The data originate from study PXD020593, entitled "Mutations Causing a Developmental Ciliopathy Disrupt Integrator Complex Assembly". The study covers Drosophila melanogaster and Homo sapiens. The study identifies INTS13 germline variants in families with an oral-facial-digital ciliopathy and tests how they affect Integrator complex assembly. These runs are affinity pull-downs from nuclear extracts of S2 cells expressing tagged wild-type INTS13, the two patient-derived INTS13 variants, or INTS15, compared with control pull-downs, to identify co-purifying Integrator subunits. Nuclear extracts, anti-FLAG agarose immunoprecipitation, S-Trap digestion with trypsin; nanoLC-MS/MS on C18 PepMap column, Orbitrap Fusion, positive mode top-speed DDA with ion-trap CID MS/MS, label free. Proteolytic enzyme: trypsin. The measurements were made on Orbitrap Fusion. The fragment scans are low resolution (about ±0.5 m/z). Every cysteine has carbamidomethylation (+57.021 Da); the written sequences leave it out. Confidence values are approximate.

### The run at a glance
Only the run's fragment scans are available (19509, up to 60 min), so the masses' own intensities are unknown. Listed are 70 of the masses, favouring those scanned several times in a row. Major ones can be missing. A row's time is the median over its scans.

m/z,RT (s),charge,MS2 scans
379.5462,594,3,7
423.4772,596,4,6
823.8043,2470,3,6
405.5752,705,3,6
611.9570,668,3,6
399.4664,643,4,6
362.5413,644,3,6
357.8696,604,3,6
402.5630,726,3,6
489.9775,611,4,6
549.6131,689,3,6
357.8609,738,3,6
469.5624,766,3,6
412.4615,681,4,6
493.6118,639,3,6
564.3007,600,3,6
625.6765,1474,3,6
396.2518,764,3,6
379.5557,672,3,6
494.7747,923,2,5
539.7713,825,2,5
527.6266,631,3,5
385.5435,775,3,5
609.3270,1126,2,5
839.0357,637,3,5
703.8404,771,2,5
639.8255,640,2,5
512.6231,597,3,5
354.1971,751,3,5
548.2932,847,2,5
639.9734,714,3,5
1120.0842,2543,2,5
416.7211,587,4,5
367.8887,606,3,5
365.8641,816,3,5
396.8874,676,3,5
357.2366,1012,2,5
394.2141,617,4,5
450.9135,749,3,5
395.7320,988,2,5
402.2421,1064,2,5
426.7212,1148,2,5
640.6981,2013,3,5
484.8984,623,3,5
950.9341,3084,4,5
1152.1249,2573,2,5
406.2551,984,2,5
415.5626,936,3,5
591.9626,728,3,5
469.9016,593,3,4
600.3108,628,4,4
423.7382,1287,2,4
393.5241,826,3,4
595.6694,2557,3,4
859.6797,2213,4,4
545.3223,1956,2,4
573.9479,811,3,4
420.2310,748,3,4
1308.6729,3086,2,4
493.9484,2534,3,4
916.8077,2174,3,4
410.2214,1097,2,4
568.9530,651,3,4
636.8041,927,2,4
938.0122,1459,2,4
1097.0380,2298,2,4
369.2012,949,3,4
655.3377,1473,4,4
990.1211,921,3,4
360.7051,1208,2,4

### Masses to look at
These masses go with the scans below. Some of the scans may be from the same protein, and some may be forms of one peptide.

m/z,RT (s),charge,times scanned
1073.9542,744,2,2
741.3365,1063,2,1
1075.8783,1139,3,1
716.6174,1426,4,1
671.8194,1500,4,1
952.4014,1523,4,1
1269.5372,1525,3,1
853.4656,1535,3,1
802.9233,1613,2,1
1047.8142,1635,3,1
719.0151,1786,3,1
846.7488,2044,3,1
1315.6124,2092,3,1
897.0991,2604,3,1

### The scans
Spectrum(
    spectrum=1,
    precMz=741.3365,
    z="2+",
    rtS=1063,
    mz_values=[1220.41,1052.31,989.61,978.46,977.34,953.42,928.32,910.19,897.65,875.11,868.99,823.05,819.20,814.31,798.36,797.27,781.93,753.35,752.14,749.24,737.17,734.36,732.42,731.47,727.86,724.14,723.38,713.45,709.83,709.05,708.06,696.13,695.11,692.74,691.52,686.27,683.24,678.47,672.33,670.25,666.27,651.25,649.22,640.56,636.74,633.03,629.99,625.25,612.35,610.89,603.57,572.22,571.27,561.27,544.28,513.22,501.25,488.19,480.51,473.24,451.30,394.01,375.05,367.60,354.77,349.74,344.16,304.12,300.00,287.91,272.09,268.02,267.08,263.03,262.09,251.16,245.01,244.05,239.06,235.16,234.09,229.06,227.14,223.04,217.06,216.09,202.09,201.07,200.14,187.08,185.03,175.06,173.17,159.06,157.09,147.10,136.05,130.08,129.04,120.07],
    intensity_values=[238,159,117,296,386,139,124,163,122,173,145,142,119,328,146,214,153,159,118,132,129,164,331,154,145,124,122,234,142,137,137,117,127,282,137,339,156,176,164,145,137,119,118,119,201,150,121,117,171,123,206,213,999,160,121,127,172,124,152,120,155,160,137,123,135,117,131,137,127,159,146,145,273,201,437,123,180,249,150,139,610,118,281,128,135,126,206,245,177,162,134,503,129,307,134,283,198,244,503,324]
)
Sequence: NFDQYQDPAVER, probability 99%
Peak assignments:
571.27,y5
234.09,a2
175.06,y1
262.09,b2
977.34,y8
686.27,y6
732.42,parent-18^2+
814.31,y7
120.07,Imm-F
978.46,y8 13C
244.05,b2-18
1220.41,y10
797.27,y7-17
572.22,y5 13C
136.05,Imm-Y
304.12,y2
488.19,b4-17
610.89,y10^2+
651.25,b5-17

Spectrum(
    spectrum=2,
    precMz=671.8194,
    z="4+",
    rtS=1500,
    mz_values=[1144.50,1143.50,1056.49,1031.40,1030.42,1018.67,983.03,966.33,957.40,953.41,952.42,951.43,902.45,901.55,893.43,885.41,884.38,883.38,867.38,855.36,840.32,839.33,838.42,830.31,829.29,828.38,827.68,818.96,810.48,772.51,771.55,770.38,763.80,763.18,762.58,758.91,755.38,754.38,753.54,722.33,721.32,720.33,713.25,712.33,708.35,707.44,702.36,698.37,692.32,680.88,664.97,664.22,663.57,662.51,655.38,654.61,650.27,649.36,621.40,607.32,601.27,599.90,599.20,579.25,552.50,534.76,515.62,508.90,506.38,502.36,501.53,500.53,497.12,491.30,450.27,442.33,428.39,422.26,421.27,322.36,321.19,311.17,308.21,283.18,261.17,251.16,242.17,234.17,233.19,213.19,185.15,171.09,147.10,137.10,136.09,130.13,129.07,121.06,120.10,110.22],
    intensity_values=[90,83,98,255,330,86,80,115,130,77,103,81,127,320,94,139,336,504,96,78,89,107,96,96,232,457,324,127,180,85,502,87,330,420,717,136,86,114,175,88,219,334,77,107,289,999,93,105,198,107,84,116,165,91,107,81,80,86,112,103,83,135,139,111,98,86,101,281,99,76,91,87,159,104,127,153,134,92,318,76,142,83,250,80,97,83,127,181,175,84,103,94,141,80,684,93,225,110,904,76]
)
Sequence: GLHLPMAYFLQSEACHHLEESSK, probability 99%
Peak assignments:
707.44,y12^2+
120.10,Imm-F
136.09,Imm-Y
883.38,b8
771.55,y13^2+
884.38,b8 13C
720.33,b7
1030.42,b9
827.68,y14^2+
901.55,y15^2+
421.27,b4
1031.40,b9 13C
308.21,b3
129.07,y1-18
692.32,y6
234.17,y2
442.33,b8^2+
321.19,y3
147.10,y1
450.27,y4
966.33,y8
579.25,y5
171.09,b2
702.36,b7-18
422.26,b4 13C
649.36,b6
1018.67,y17^2+
1143.50,b10
983.03,y16^2+
855.36,a8
110.22,Imm-H

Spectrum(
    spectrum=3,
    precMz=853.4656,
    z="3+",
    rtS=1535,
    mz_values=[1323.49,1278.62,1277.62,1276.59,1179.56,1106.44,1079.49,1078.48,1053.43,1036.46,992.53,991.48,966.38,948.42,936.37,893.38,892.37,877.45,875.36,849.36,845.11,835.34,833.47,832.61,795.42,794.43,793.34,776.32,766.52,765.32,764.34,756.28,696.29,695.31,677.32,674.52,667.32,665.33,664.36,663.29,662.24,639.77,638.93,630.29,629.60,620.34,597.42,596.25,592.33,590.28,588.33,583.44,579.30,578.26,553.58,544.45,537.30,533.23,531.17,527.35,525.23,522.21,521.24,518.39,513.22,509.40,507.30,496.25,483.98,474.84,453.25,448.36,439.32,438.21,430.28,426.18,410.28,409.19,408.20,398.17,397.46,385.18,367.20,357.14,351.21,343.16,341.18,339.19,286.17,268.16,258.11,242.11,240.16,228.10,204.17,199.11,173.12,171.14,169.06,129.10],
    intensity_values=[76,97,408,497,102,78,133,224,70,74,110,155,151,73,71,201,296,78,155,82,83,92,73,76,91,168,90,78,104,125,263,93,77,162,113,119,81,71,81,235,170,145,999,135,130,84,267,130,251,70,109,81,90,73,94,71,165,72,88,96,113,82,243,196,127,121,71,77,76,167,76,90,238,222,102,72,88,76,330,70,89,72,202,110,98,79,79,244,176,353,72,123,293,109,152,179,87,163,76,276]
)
Sequence: EKPAVAVVTASASAPTSVQTAALGFGK, probability 99%
Peak assignments:
638.93,y13^2+
1276.59,y13
1277.62,y13 13C
408.20,y4
892.37,y9
597.42,b13-18^2+
764.34,y8
592.33,y6
521.24,y5
663.29,y7
1078.48,y11
893.38,y9 13C
794.43,b8
695.31,b7
991.48,y10
875.36,y9-17
204.17,y2
966.38,b10
1079.49,y11 13C
596.25,b6
765.32,y8 13C
674.52,y14^2+
525.23,b5
677.32,b7-18
992.53,y10 13C
1179.56,y12
351.21,y3
527.35,b11^2+
795.42,b8 13C
448.36,b9^2+
522.21,y5 13C
667.32,a7
664.36,y7 13C
1106.44,b12-18
877.45,b9-18
696.29,b7 13C
496.25,y10^2+
832.61,y18^2+
1036.46,b11-17
578.26,b6-18
258.11,b2
426.18,b4
507.30,b5-18
590.28,y12^2+
1053.43,b11

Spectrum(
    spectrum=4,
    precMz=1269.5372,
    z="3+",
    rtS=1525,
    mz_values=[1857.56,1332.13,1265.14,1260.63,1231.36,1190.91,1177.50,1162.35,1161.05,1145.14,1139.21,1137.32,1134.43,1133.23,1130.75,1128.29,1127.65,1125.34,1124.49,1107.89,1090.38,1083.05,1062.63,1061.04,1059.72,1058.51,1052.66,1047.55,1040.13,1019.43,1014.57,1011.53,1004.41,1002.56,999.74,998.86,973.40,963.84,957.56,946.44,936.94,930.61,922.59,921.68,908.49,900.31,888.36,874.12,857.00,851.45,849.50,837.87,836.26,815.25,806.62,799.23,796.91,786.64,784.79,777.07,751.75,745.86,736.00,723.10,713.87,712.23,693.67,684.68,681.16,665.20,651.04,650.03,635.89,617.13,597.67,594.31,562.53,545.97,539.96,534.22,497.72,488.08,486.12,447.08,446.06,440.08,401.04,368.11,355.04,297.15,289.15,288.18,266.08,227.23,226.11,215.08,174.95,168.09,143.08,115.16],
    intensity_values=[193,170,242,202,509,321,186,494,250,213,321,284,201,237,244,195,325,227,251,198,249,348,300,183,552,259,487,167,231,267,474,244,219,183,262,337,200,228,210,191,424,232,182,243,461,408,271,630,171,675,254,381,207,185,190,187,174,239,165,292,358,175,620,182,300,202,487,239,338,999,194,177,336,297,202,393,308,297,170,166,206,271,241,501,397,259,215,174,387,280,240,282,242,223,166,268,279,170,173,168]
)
Sequence: GIDNSFGSPDVHNNSSAYEDAEDDFYSHAAFSANR, probability 90%
Peak assignments:
665.20,y6
736.00,y7
447.08,y4
908.49,y16^2+
594.31,y5
635.89,y11^2+
617.13,b6-17
174.95,y1
1058.51,y29^3+
1124.49,y20-18^2+
1090.38,y19^2+
1133.23,y20^2+
973.40,y17^2+ or b10-17
815.25,y14^2+ or b16^2+
143.08,a2

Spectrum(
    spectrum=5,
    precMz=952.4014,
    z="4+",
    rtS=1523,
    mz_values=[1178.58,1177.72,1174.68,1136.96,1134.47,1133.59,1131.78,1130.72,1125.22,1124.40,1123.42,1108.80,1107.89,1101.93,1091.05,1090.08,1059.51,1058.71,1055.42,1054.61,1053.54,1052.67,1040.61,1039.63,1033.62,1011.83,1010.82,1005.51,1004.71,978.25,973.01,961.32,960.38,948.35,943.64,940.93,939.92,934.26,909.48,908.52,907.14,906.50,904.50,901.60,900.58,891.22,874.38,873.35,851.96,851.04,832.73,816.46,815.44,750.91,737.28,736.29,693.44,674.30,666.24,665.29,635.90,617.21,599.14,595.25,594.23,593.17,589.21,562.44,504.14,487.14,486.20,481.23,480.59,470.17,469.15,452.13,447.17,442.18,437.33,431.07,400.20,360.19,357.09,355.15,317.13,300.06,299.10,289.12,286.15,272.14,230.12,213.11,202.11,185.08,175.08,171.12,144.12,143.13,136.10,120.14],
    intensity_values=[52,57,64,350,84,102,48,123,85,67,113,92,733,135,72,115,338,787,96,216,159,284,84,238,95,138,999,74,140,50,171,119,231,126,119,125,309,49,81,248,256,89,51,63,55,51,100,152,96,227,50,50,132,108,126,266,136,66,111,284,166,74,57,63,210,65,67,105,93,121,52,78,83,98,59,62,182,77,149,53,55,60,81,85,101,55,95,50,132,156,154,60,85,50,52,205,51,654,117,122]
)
Same neutral mass as scan 4, in a different charge state and at about the same time. Shared peaks include that scan's y5, y6, y7, y11^2+, y16^2+, y19^2+, y20^2+ and y29^3+.
Sequence: GIDNSFGSPDVHNNSSAYEDAEDDFYSHAAFSANR, probability 99%
Peak assignments:
1010.82,y27^3+
1058.71,y29^3+
1107.89,y30^3+
143.13,a2
1136.96,y31^3+
939.92,y25^3+
665.29,y6
736.29,y7
908.52,y16^2+
960.38,y9
1054.61,y18^2+
594.23,y5
171.12,b2
447.17,y4
973.01,y17^2+
635.90,y11^2+
873.35,y8
437.33,y8^2+
693.44,y12^2+
286.15,b3
737.28,y7 13C
120.14,Imm-F
487.14,b5
961.32,y9 13C
136.10,Imm-Y
1090.08,y19^2+
1123.42,y10
666.24,y6 13C
750.91,y13^2+
562.44,y10^2+
1133.59,y20^2+
874.38,y8 13C
470.17,b5-17
617.21,b6-17
674.30,b7-17
595.25,y5 13C
360.19,y3
469.15,b5-18
400.20,b4
175.08,y1
289.12,y2

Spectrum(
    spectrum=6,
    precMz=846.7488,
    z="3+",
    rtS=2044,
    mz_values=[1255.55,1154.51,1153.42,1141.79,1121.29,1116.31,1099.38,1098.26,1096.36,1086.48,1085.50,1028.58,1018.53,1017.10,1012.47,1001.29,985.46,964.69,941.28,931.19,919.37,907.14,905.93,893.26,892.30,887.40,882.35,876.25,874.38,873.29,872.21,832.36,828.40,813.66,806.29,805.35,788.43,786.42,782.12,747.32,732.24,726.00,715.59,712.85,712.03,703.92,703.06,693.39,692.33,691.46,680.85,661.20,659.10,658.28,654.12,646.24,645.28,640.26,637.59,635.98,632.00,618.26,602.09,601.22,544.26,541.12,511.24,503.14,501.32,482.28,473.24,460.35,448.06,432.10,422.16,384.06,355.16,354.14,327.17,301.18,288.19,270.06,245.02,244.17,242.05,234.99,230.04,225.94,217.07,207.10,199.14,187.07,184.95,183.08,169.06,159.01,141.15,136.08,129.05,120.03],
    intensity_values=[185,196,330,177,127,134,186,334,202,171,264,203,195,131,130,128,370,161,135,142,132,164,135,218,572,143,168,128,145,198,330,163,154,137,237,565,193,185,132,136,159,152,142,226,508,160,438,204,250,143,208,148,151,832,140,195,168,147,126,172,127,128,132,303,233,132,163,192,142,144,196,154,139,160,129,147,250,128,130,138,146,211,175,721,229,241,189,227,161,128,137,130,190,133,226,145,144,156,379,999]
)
Sequence: FSFGFASSATLPATGGFSFGGATQPK, probability 99%
Peak assignments:
120.03,Imm-F
658.28,y7
244.17,y2
892.30,y9
805.35,y8
712.03,y15^2+
129.05,y1-18
985.46,b10-18
1153.42,y12
601.22,y6
355.16,y3-17
234.99,b2
806.29,y8 13C
544.26,y5
893.26,y9 13C
1096.36,y11
1154.51,y12 13C
473.24,y4
659.10,y7 13C
640.26,y7-18
602.09,y6 13C
354.14,a3 or y3-18

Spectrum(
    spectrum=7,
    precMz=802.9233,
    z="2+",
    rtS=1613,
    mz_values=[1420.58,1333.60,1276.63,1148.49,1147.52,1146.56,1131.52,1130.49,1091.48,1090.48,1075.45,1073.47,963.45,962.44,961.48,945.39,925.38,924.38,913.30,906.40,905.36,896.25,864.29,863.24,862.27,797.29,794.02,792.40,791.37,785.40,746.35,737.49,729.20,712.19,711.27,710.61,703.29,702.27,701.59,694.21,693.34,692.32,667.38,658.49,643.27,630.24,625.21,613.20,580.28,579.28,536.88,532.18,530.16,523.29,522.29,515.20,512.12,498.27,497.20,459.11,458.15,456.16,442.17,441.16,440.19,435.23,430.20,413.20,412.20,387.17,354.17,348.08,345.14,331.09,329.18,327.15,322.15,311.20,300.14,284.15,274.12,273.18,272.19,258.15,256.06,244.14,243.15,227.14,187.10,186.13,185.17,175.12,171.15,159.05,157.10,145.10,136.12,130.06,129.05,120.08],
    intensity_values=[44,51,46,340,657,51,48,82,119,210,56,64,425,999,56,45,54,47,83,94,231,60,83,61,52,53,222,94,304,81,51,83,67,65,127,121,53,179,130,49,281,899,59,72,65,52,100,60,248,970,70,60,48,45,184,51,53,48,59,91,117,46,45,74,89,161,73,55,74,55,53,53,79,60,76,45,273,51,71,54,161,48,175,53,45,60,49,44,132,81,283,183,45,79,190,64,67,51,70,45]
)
Sequence: LASGEGQGNVLGSIFR, probability 99%
Peak assignments:
962.44,y9
579.28,y5
692.32,y6
1147.52,y11
963.45,y9 13C
1148.49,y11 13C
791.37,y7
185.17,b2
693.34,y6 13C
322.15,y2
580.28,y5 13C
905.36,y8
794.02,parent-18^2+
1090.48,y10
157.10,a2 or y1-18
522.29,y4
175.12,y1
272.19,b3
435.23,y3
711.27,y14^2+
1091.48,y10 13C
458.15,b5
625.21,b7-18
906.40,y8 13C
792.40,y7 13C
440.19,b5-18
737.49,y15-18^2+
913.30,b10
1130.49,y11-17
329.18,b4
430.20,a5
643.27,b7
1073.47,y10-17
244.14,a3
497.20,b6-18
667.38,y13^2+
797.29,b9-17
1333.60,y13
515.20,b6
311.20,b4-18
746.35,y15^2+
1131.52,y11-17 13C
1276.63,y12
945.39,y9-17
120.08,Imm-F
523.29,y4 13C
1420.58,y14

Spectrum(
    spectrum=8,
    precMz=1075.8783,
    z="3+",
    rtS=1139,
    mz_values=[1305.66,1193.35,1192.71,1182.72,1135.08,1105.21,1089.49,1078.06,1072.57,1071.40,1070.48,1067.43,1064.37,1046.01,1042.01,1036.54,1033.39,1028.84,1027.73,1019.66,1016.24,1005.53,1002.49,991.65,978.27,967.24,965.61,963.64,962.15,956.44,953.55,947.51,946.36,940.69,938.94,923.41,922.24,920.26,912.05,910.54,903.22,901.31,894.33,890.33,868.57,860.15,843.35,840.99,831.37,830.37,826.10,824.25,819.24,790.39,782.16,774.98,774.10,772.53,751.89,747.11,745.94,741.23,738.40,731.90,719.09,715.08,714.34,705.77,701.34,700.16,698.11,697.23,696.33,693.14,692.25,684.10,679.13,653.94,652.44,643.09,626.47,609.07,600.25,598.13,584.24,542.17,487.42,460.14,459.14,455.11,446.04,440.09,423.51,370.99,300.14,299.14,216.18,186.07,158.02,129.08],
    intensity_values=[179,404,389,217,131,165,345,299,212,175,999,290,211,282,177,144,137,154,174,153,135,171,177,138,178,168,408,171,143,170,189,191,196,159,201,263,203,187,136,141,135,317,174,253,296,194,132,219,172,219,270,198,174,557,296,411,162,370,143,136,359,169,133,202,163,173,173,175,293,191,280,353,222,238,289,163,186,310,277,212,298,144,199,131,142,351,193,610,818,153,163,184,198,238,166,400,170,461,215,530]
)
Sequence: NALNETAKPIEDSPVVGSVSQSTEANKPSQK, probability 99%
Peak assignments:
459.14,y4
790.39,b15^2+
129.08,y1-18
186.07,b2
965.61,y19^2+
299.14,b3
1192.71,y23^2+
772.53,y7
745.94,y14^2+
697.23,b7-17
542.17,b5
1089.49,y10
901.31,y8
868.57,b17^2+
701.34,y6
692.25,b13^2+
158.02,a2
1002.49,y9
714.34,b7
912.05,b18^2+

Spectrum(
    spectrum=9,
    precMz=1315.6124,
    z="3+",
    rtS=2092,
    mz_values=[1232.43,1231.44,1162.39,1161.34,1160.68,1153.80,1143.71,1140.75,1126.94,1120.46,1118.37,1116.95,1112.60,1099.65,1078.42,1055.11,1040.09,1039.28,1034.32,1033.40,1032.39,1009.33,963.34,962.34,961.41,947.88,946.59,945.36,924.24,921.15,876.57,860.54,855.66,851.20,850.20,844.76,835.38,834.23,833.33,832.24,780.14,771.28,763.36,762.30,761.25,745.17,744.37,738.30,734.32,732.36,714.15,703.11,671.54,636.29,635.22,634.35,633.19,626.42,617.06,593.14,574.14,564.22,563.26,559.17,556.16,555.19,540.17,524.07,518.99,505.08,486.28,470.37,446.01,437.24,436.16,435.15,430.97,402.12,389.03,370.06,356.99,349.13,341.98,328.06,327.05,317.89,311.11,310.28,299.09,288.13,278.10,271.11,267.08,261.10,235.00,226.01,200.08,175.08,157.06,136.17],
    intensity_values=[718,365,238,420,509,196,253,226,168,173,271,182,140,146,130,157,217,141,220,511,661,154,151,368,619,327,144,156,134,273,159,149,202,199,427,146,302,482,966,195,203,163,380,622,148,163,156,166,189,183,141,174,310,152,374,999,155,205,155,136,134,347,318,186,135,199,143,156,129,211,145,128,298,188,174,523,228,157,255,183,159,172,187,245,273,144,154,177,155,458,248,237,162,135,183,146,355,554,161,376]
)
Sequence: FLQGPYGSPMFNQNQMYNYYAAQAQAQAQAQFLR, probability 99%
Peak assignments:
634.35,y5
833.33,y7
1032.39,y9
762.30,y6
961.41,y8
175.08,y1
435.15,y3
1033.40,y9 13C
1160.68,y10
834.23,y7 13C
288.13,y2
850.20,b8
136.17,Imm-Y
635.22,y5 13C
962.34,y8 13C
1231.44,y11
563.26,y4
446.01,b4
1118.37,y19^2+
389.03,b3
271.11,y2-17
851.20,b8 13C
436.16,y3 13C
157.06,y1-18
744.37,y6-18
261.10,b2
1078.42,b10

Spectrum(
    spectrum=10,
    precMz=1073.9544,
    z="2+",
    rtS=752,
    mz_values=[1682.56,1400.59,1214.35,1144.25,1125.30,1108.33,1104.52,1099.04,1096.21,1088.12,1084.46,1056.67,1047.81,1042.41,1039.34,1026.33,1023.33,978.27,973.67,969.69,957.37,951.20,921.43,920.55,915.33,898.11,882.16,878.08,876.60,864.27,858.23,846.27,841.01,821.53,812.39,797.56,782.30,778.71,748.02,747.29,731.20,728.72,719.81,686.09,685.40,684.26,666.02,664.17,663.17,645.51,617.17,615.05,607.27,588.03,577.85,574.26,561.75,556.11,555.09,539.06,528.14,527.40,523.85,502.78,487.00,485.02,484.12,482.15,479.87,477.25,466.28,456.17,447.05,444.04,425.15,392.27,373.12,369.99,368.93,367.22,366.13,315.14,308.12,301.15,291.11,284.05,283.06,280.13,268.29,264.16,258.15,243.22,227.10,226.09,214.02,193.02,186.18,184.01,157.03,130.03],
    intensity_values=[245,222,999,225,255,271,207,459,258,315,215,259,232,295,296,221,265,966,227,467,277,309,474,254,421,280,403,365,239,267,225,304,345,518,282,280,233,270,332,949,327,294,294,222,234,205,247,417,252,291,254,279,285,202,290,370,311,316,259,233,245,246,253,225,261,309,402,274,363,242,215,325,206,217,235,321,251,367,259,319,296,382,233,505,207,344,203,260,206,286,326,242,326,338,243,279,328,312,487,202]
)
Sequence: ALQGDEENKNDDAPEEQASS, probability 90%
Peak assignments:
1214.35,b11
747.29,y7
157.03,a2
369.99,b4
392.27,y4
264.16,y3
193.02,y2
957.37,a9
1144.25,y11-18
1400.59,b13

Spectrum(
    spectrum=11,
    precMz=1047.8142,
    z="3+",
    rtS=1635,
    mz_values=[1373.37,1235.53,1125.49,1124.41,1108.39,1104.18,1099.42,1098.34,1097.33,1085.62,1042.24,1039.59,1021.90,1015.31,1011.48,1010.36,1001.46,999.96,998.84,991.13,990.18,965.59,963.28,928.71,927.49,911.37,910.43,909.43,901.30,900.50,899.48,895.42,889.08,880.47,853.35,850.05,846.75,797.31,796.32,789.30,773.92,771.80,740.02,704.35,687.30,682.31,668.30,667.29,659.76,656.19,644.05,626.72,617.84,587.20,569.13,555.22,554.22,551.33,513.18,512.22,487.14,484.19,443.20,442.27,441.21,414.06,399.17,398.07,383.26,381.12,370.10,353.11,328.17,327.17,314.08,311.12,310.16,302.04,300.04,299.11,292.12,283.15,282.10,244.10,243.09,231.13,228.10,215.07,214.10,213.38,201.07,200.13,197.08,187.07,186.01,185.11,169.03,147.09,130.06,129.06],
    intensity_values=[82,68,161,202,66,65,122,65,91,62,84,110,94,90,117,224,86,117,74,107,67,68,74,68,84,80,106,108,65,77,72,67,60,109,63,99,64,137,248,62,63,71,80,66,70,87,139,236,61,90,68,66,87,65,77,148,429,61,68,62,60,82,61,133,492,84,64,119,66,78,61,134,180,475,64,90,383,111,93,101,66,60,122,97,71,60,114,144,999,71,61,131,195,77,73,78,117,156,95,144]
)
Sequence: VNLADSNGERDDTSGGDGEQNTLEILMYK, probability 99%
Peak assignments:
214.10,b2
441.21,y3
327.17,b3
554.22,y4
310.16,y2
796.32,y6
667.29,y5
1010.36,y8
1124.41,y9
197.08,b2-17
1125.49,y9 13C
147.09,y1
555.22,y4 13C
129.06,y1-18
797.31,y6 13C
442.27,y3 13C
398.07,b4
1011.48,y8 13C
909.43,y7
299.11,a3
381.12,b4-17
900.50,b9
1235.53,y10-17
513.18,b5
292.12,y2-18
626.72,y10^2+

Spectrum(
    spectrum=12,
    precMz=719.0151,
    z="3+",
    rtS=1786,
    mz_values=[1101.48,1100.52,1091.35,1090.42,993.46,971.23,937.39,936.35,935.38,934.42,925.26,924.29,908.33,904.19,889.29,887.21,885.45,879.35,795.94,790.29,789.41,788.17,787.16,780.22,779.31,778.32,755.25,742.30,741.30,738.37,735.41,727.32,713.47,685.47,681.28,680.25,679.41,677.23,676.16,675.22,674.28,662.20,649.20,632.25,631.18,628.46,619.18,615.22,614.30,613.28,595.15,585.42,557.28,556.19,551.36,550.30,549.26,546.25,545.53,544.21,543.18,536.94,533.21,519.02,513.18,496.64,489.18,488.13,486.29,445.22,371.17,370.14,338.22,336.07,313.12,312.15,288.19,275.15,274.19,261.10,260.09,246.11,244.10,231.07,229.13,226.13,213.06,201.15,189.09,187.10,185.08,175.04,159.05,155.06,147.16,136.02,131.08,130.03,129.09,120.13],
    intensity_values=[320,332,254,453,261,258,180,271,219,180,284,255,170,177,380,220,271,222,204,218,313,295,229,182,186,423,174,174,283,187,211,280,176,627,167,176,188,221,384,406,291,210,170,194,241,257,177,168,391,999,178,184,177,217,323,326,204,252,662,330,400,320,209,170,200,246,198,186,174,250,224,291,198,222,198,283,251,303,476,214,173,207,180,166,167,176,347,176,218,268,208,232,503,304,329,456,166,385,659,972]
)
Sequence: TGSTFADLASNPGGTFADLANK, probability 99%
Peak assignments:
120.13,Imm-F
545.53,y11^2+
129.09,y1-18
159.05,b2
1090.42,y11
778.32,y7
147.16,y1
789.41,b17-18^2+
936.35,y9
993.46,y10
1091.35,y11 13C
445.22,y4
631.18,y6
879.35,y8
261.10,y2
662.20,b7-18
533.21,b11^2+
246.11,b3
795.94,y16^2+
738.37,y15^2+
779.31,y7 13C
937.39,y9 13C
244.10,y2-17

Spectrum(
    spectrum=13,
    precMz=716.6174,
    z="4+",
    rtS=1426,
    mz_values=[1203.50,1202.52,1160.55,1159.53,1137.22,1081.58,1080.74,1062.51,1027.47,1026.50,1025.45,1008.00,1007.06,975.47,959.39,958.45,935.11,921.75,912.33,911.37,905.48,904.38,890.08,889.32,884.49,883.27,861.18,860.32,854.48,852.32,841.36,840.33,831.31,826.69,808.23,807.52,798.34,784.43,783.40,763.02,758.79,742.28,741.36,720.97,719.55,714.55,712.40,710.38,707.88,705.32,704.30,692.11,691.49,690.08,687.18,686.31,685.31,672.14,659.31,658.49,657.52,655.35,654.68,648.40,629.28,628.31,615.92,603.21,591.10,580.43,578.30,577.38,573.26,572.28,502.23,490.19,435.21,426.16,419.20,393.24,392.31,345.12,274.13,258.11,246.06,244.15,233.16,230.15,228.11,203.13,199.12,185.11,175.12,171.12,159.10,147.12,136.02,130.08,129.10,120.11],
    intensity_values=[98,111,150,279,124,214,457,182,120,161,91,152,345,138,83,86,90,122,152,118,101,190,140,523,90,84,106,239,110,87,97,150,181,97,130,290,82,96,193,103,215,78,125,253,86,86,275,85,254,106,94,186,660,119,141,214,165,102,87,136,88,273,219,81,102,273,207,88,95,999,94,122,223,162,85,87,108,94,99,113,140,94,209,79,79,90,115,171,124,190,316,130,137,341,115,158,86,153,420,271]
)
Sequence: TPSSAFIFGSTDKSEPGKDAGPLANLQK, probability 99%
Peak assignments:
889.32,y26^3+
1080.74,y21^2+
129.10,y1-18
1007.06,y20^2+
171.12,a2
199.12,b2
712.40,parent-18^4+
120.11,Imm-F
573.26,y5
686.31,y6
783.40,y7
1026.50,y10
147.12,y1
840.33,y8
1137.22,y22^2+ or b23-18^2+
1027.47,y10 13C
911.37,y9
763.02,y15^2+
841.36,y8 13C
784.43,y7 13C
591.10,b6
704.30,b7
426.16,b5-18 or b8^2+
935.11,y18^2+
884.49,y17^2+
719.55,y14^2+
502.23,y4

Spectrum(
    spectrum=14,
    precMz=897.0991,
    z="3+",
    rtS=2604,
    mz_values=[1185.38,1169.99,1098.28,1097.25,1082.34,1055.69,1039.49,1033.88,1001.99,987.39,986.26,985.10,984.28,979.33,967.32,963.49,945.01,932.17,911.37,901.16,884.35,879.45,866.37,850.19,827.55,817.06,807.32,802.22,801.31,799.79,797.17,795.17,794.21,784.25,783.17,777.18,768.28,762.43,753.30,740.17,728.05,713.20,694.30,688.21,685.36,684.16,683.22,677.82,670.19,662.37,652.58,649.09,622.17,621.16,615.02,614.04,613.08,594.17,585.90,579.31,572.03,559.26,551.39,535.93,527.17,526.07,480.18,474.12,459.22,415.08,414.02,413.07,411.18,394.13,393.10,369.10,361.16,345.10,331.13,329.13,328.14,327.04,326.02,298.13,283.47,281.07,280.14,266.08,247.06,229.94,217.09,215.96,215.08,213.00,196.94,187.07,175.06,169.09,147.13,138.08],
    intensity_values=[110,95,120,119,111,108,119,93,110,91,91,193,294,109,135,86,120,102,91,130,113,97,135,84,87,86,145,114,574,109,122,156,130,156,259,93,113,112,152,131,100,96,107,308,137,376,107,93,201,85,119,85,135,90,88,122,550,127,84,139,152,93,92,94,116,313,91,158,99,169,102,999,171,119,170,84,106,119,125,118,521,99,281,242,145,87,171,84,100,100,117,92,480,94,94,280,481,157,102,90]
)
Sequence: no reliable match

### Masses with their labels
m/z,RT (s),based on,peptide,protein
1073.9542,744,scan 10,ALQGDEENKNDDAPEEQASS,Nup358
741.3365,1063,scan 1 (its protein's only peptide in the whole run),NFDQYQDPAVER,D19A (rests on one peptide)
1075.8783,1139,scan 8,NALNETAKPIEDSPVVGSVSQSTEANKPSQK,Nup358
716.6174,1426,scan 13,TPSSAFIFGSTDKSEPGKDAGPLANLQK,Nup358
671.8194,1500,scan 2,GLHLPMAYFLQSEACHHLEESSK,Nup358
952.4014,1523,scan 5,GIDNSFGSPDVHNNSSAYEDAEDDFYSHAAFSANR,Nup358
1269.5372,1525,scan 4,GIDNSFGSPDVHNNSSAYEDAEDDFYSHAAFSANR,Nup358
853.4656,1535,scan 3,EKPAVAVVTASASAPTSVQTAALGFGK,Nup358
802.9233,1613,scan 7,LASGEGQGNVLGSIFR,Nup358
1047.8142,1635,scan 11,VNLADSNGERDDTSGGDGEQNTLEILMYK,Nup358
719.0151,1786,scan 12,TGSTFADLASNPGGTFADLANK,Nup358
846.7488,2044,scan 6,FSFGFASSATLPATGGFSFGGATQPK,Nup358
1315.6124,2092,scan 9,FLQGPYGSPMFNQNQMYNYYAAQAQAQAQAQFLR,Nup358
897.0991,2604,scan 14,unassigned,-

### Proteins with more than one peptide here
- Scans 2, 3, 4, 5, 6, 7, 8, 9, 10, 11, 12 and 13: 11 peptides of E3 SUMO-protein ligase RanBP2 (Nup358, A0A0B4K7J2, Drosophila melanogaster). These scans cover residues 142-170, 734-756, 803-837, 981-1014, 1824-1876, 2144-2174, 2253-2296, 2472-2493 and 2699-2718 of its 2718 residues.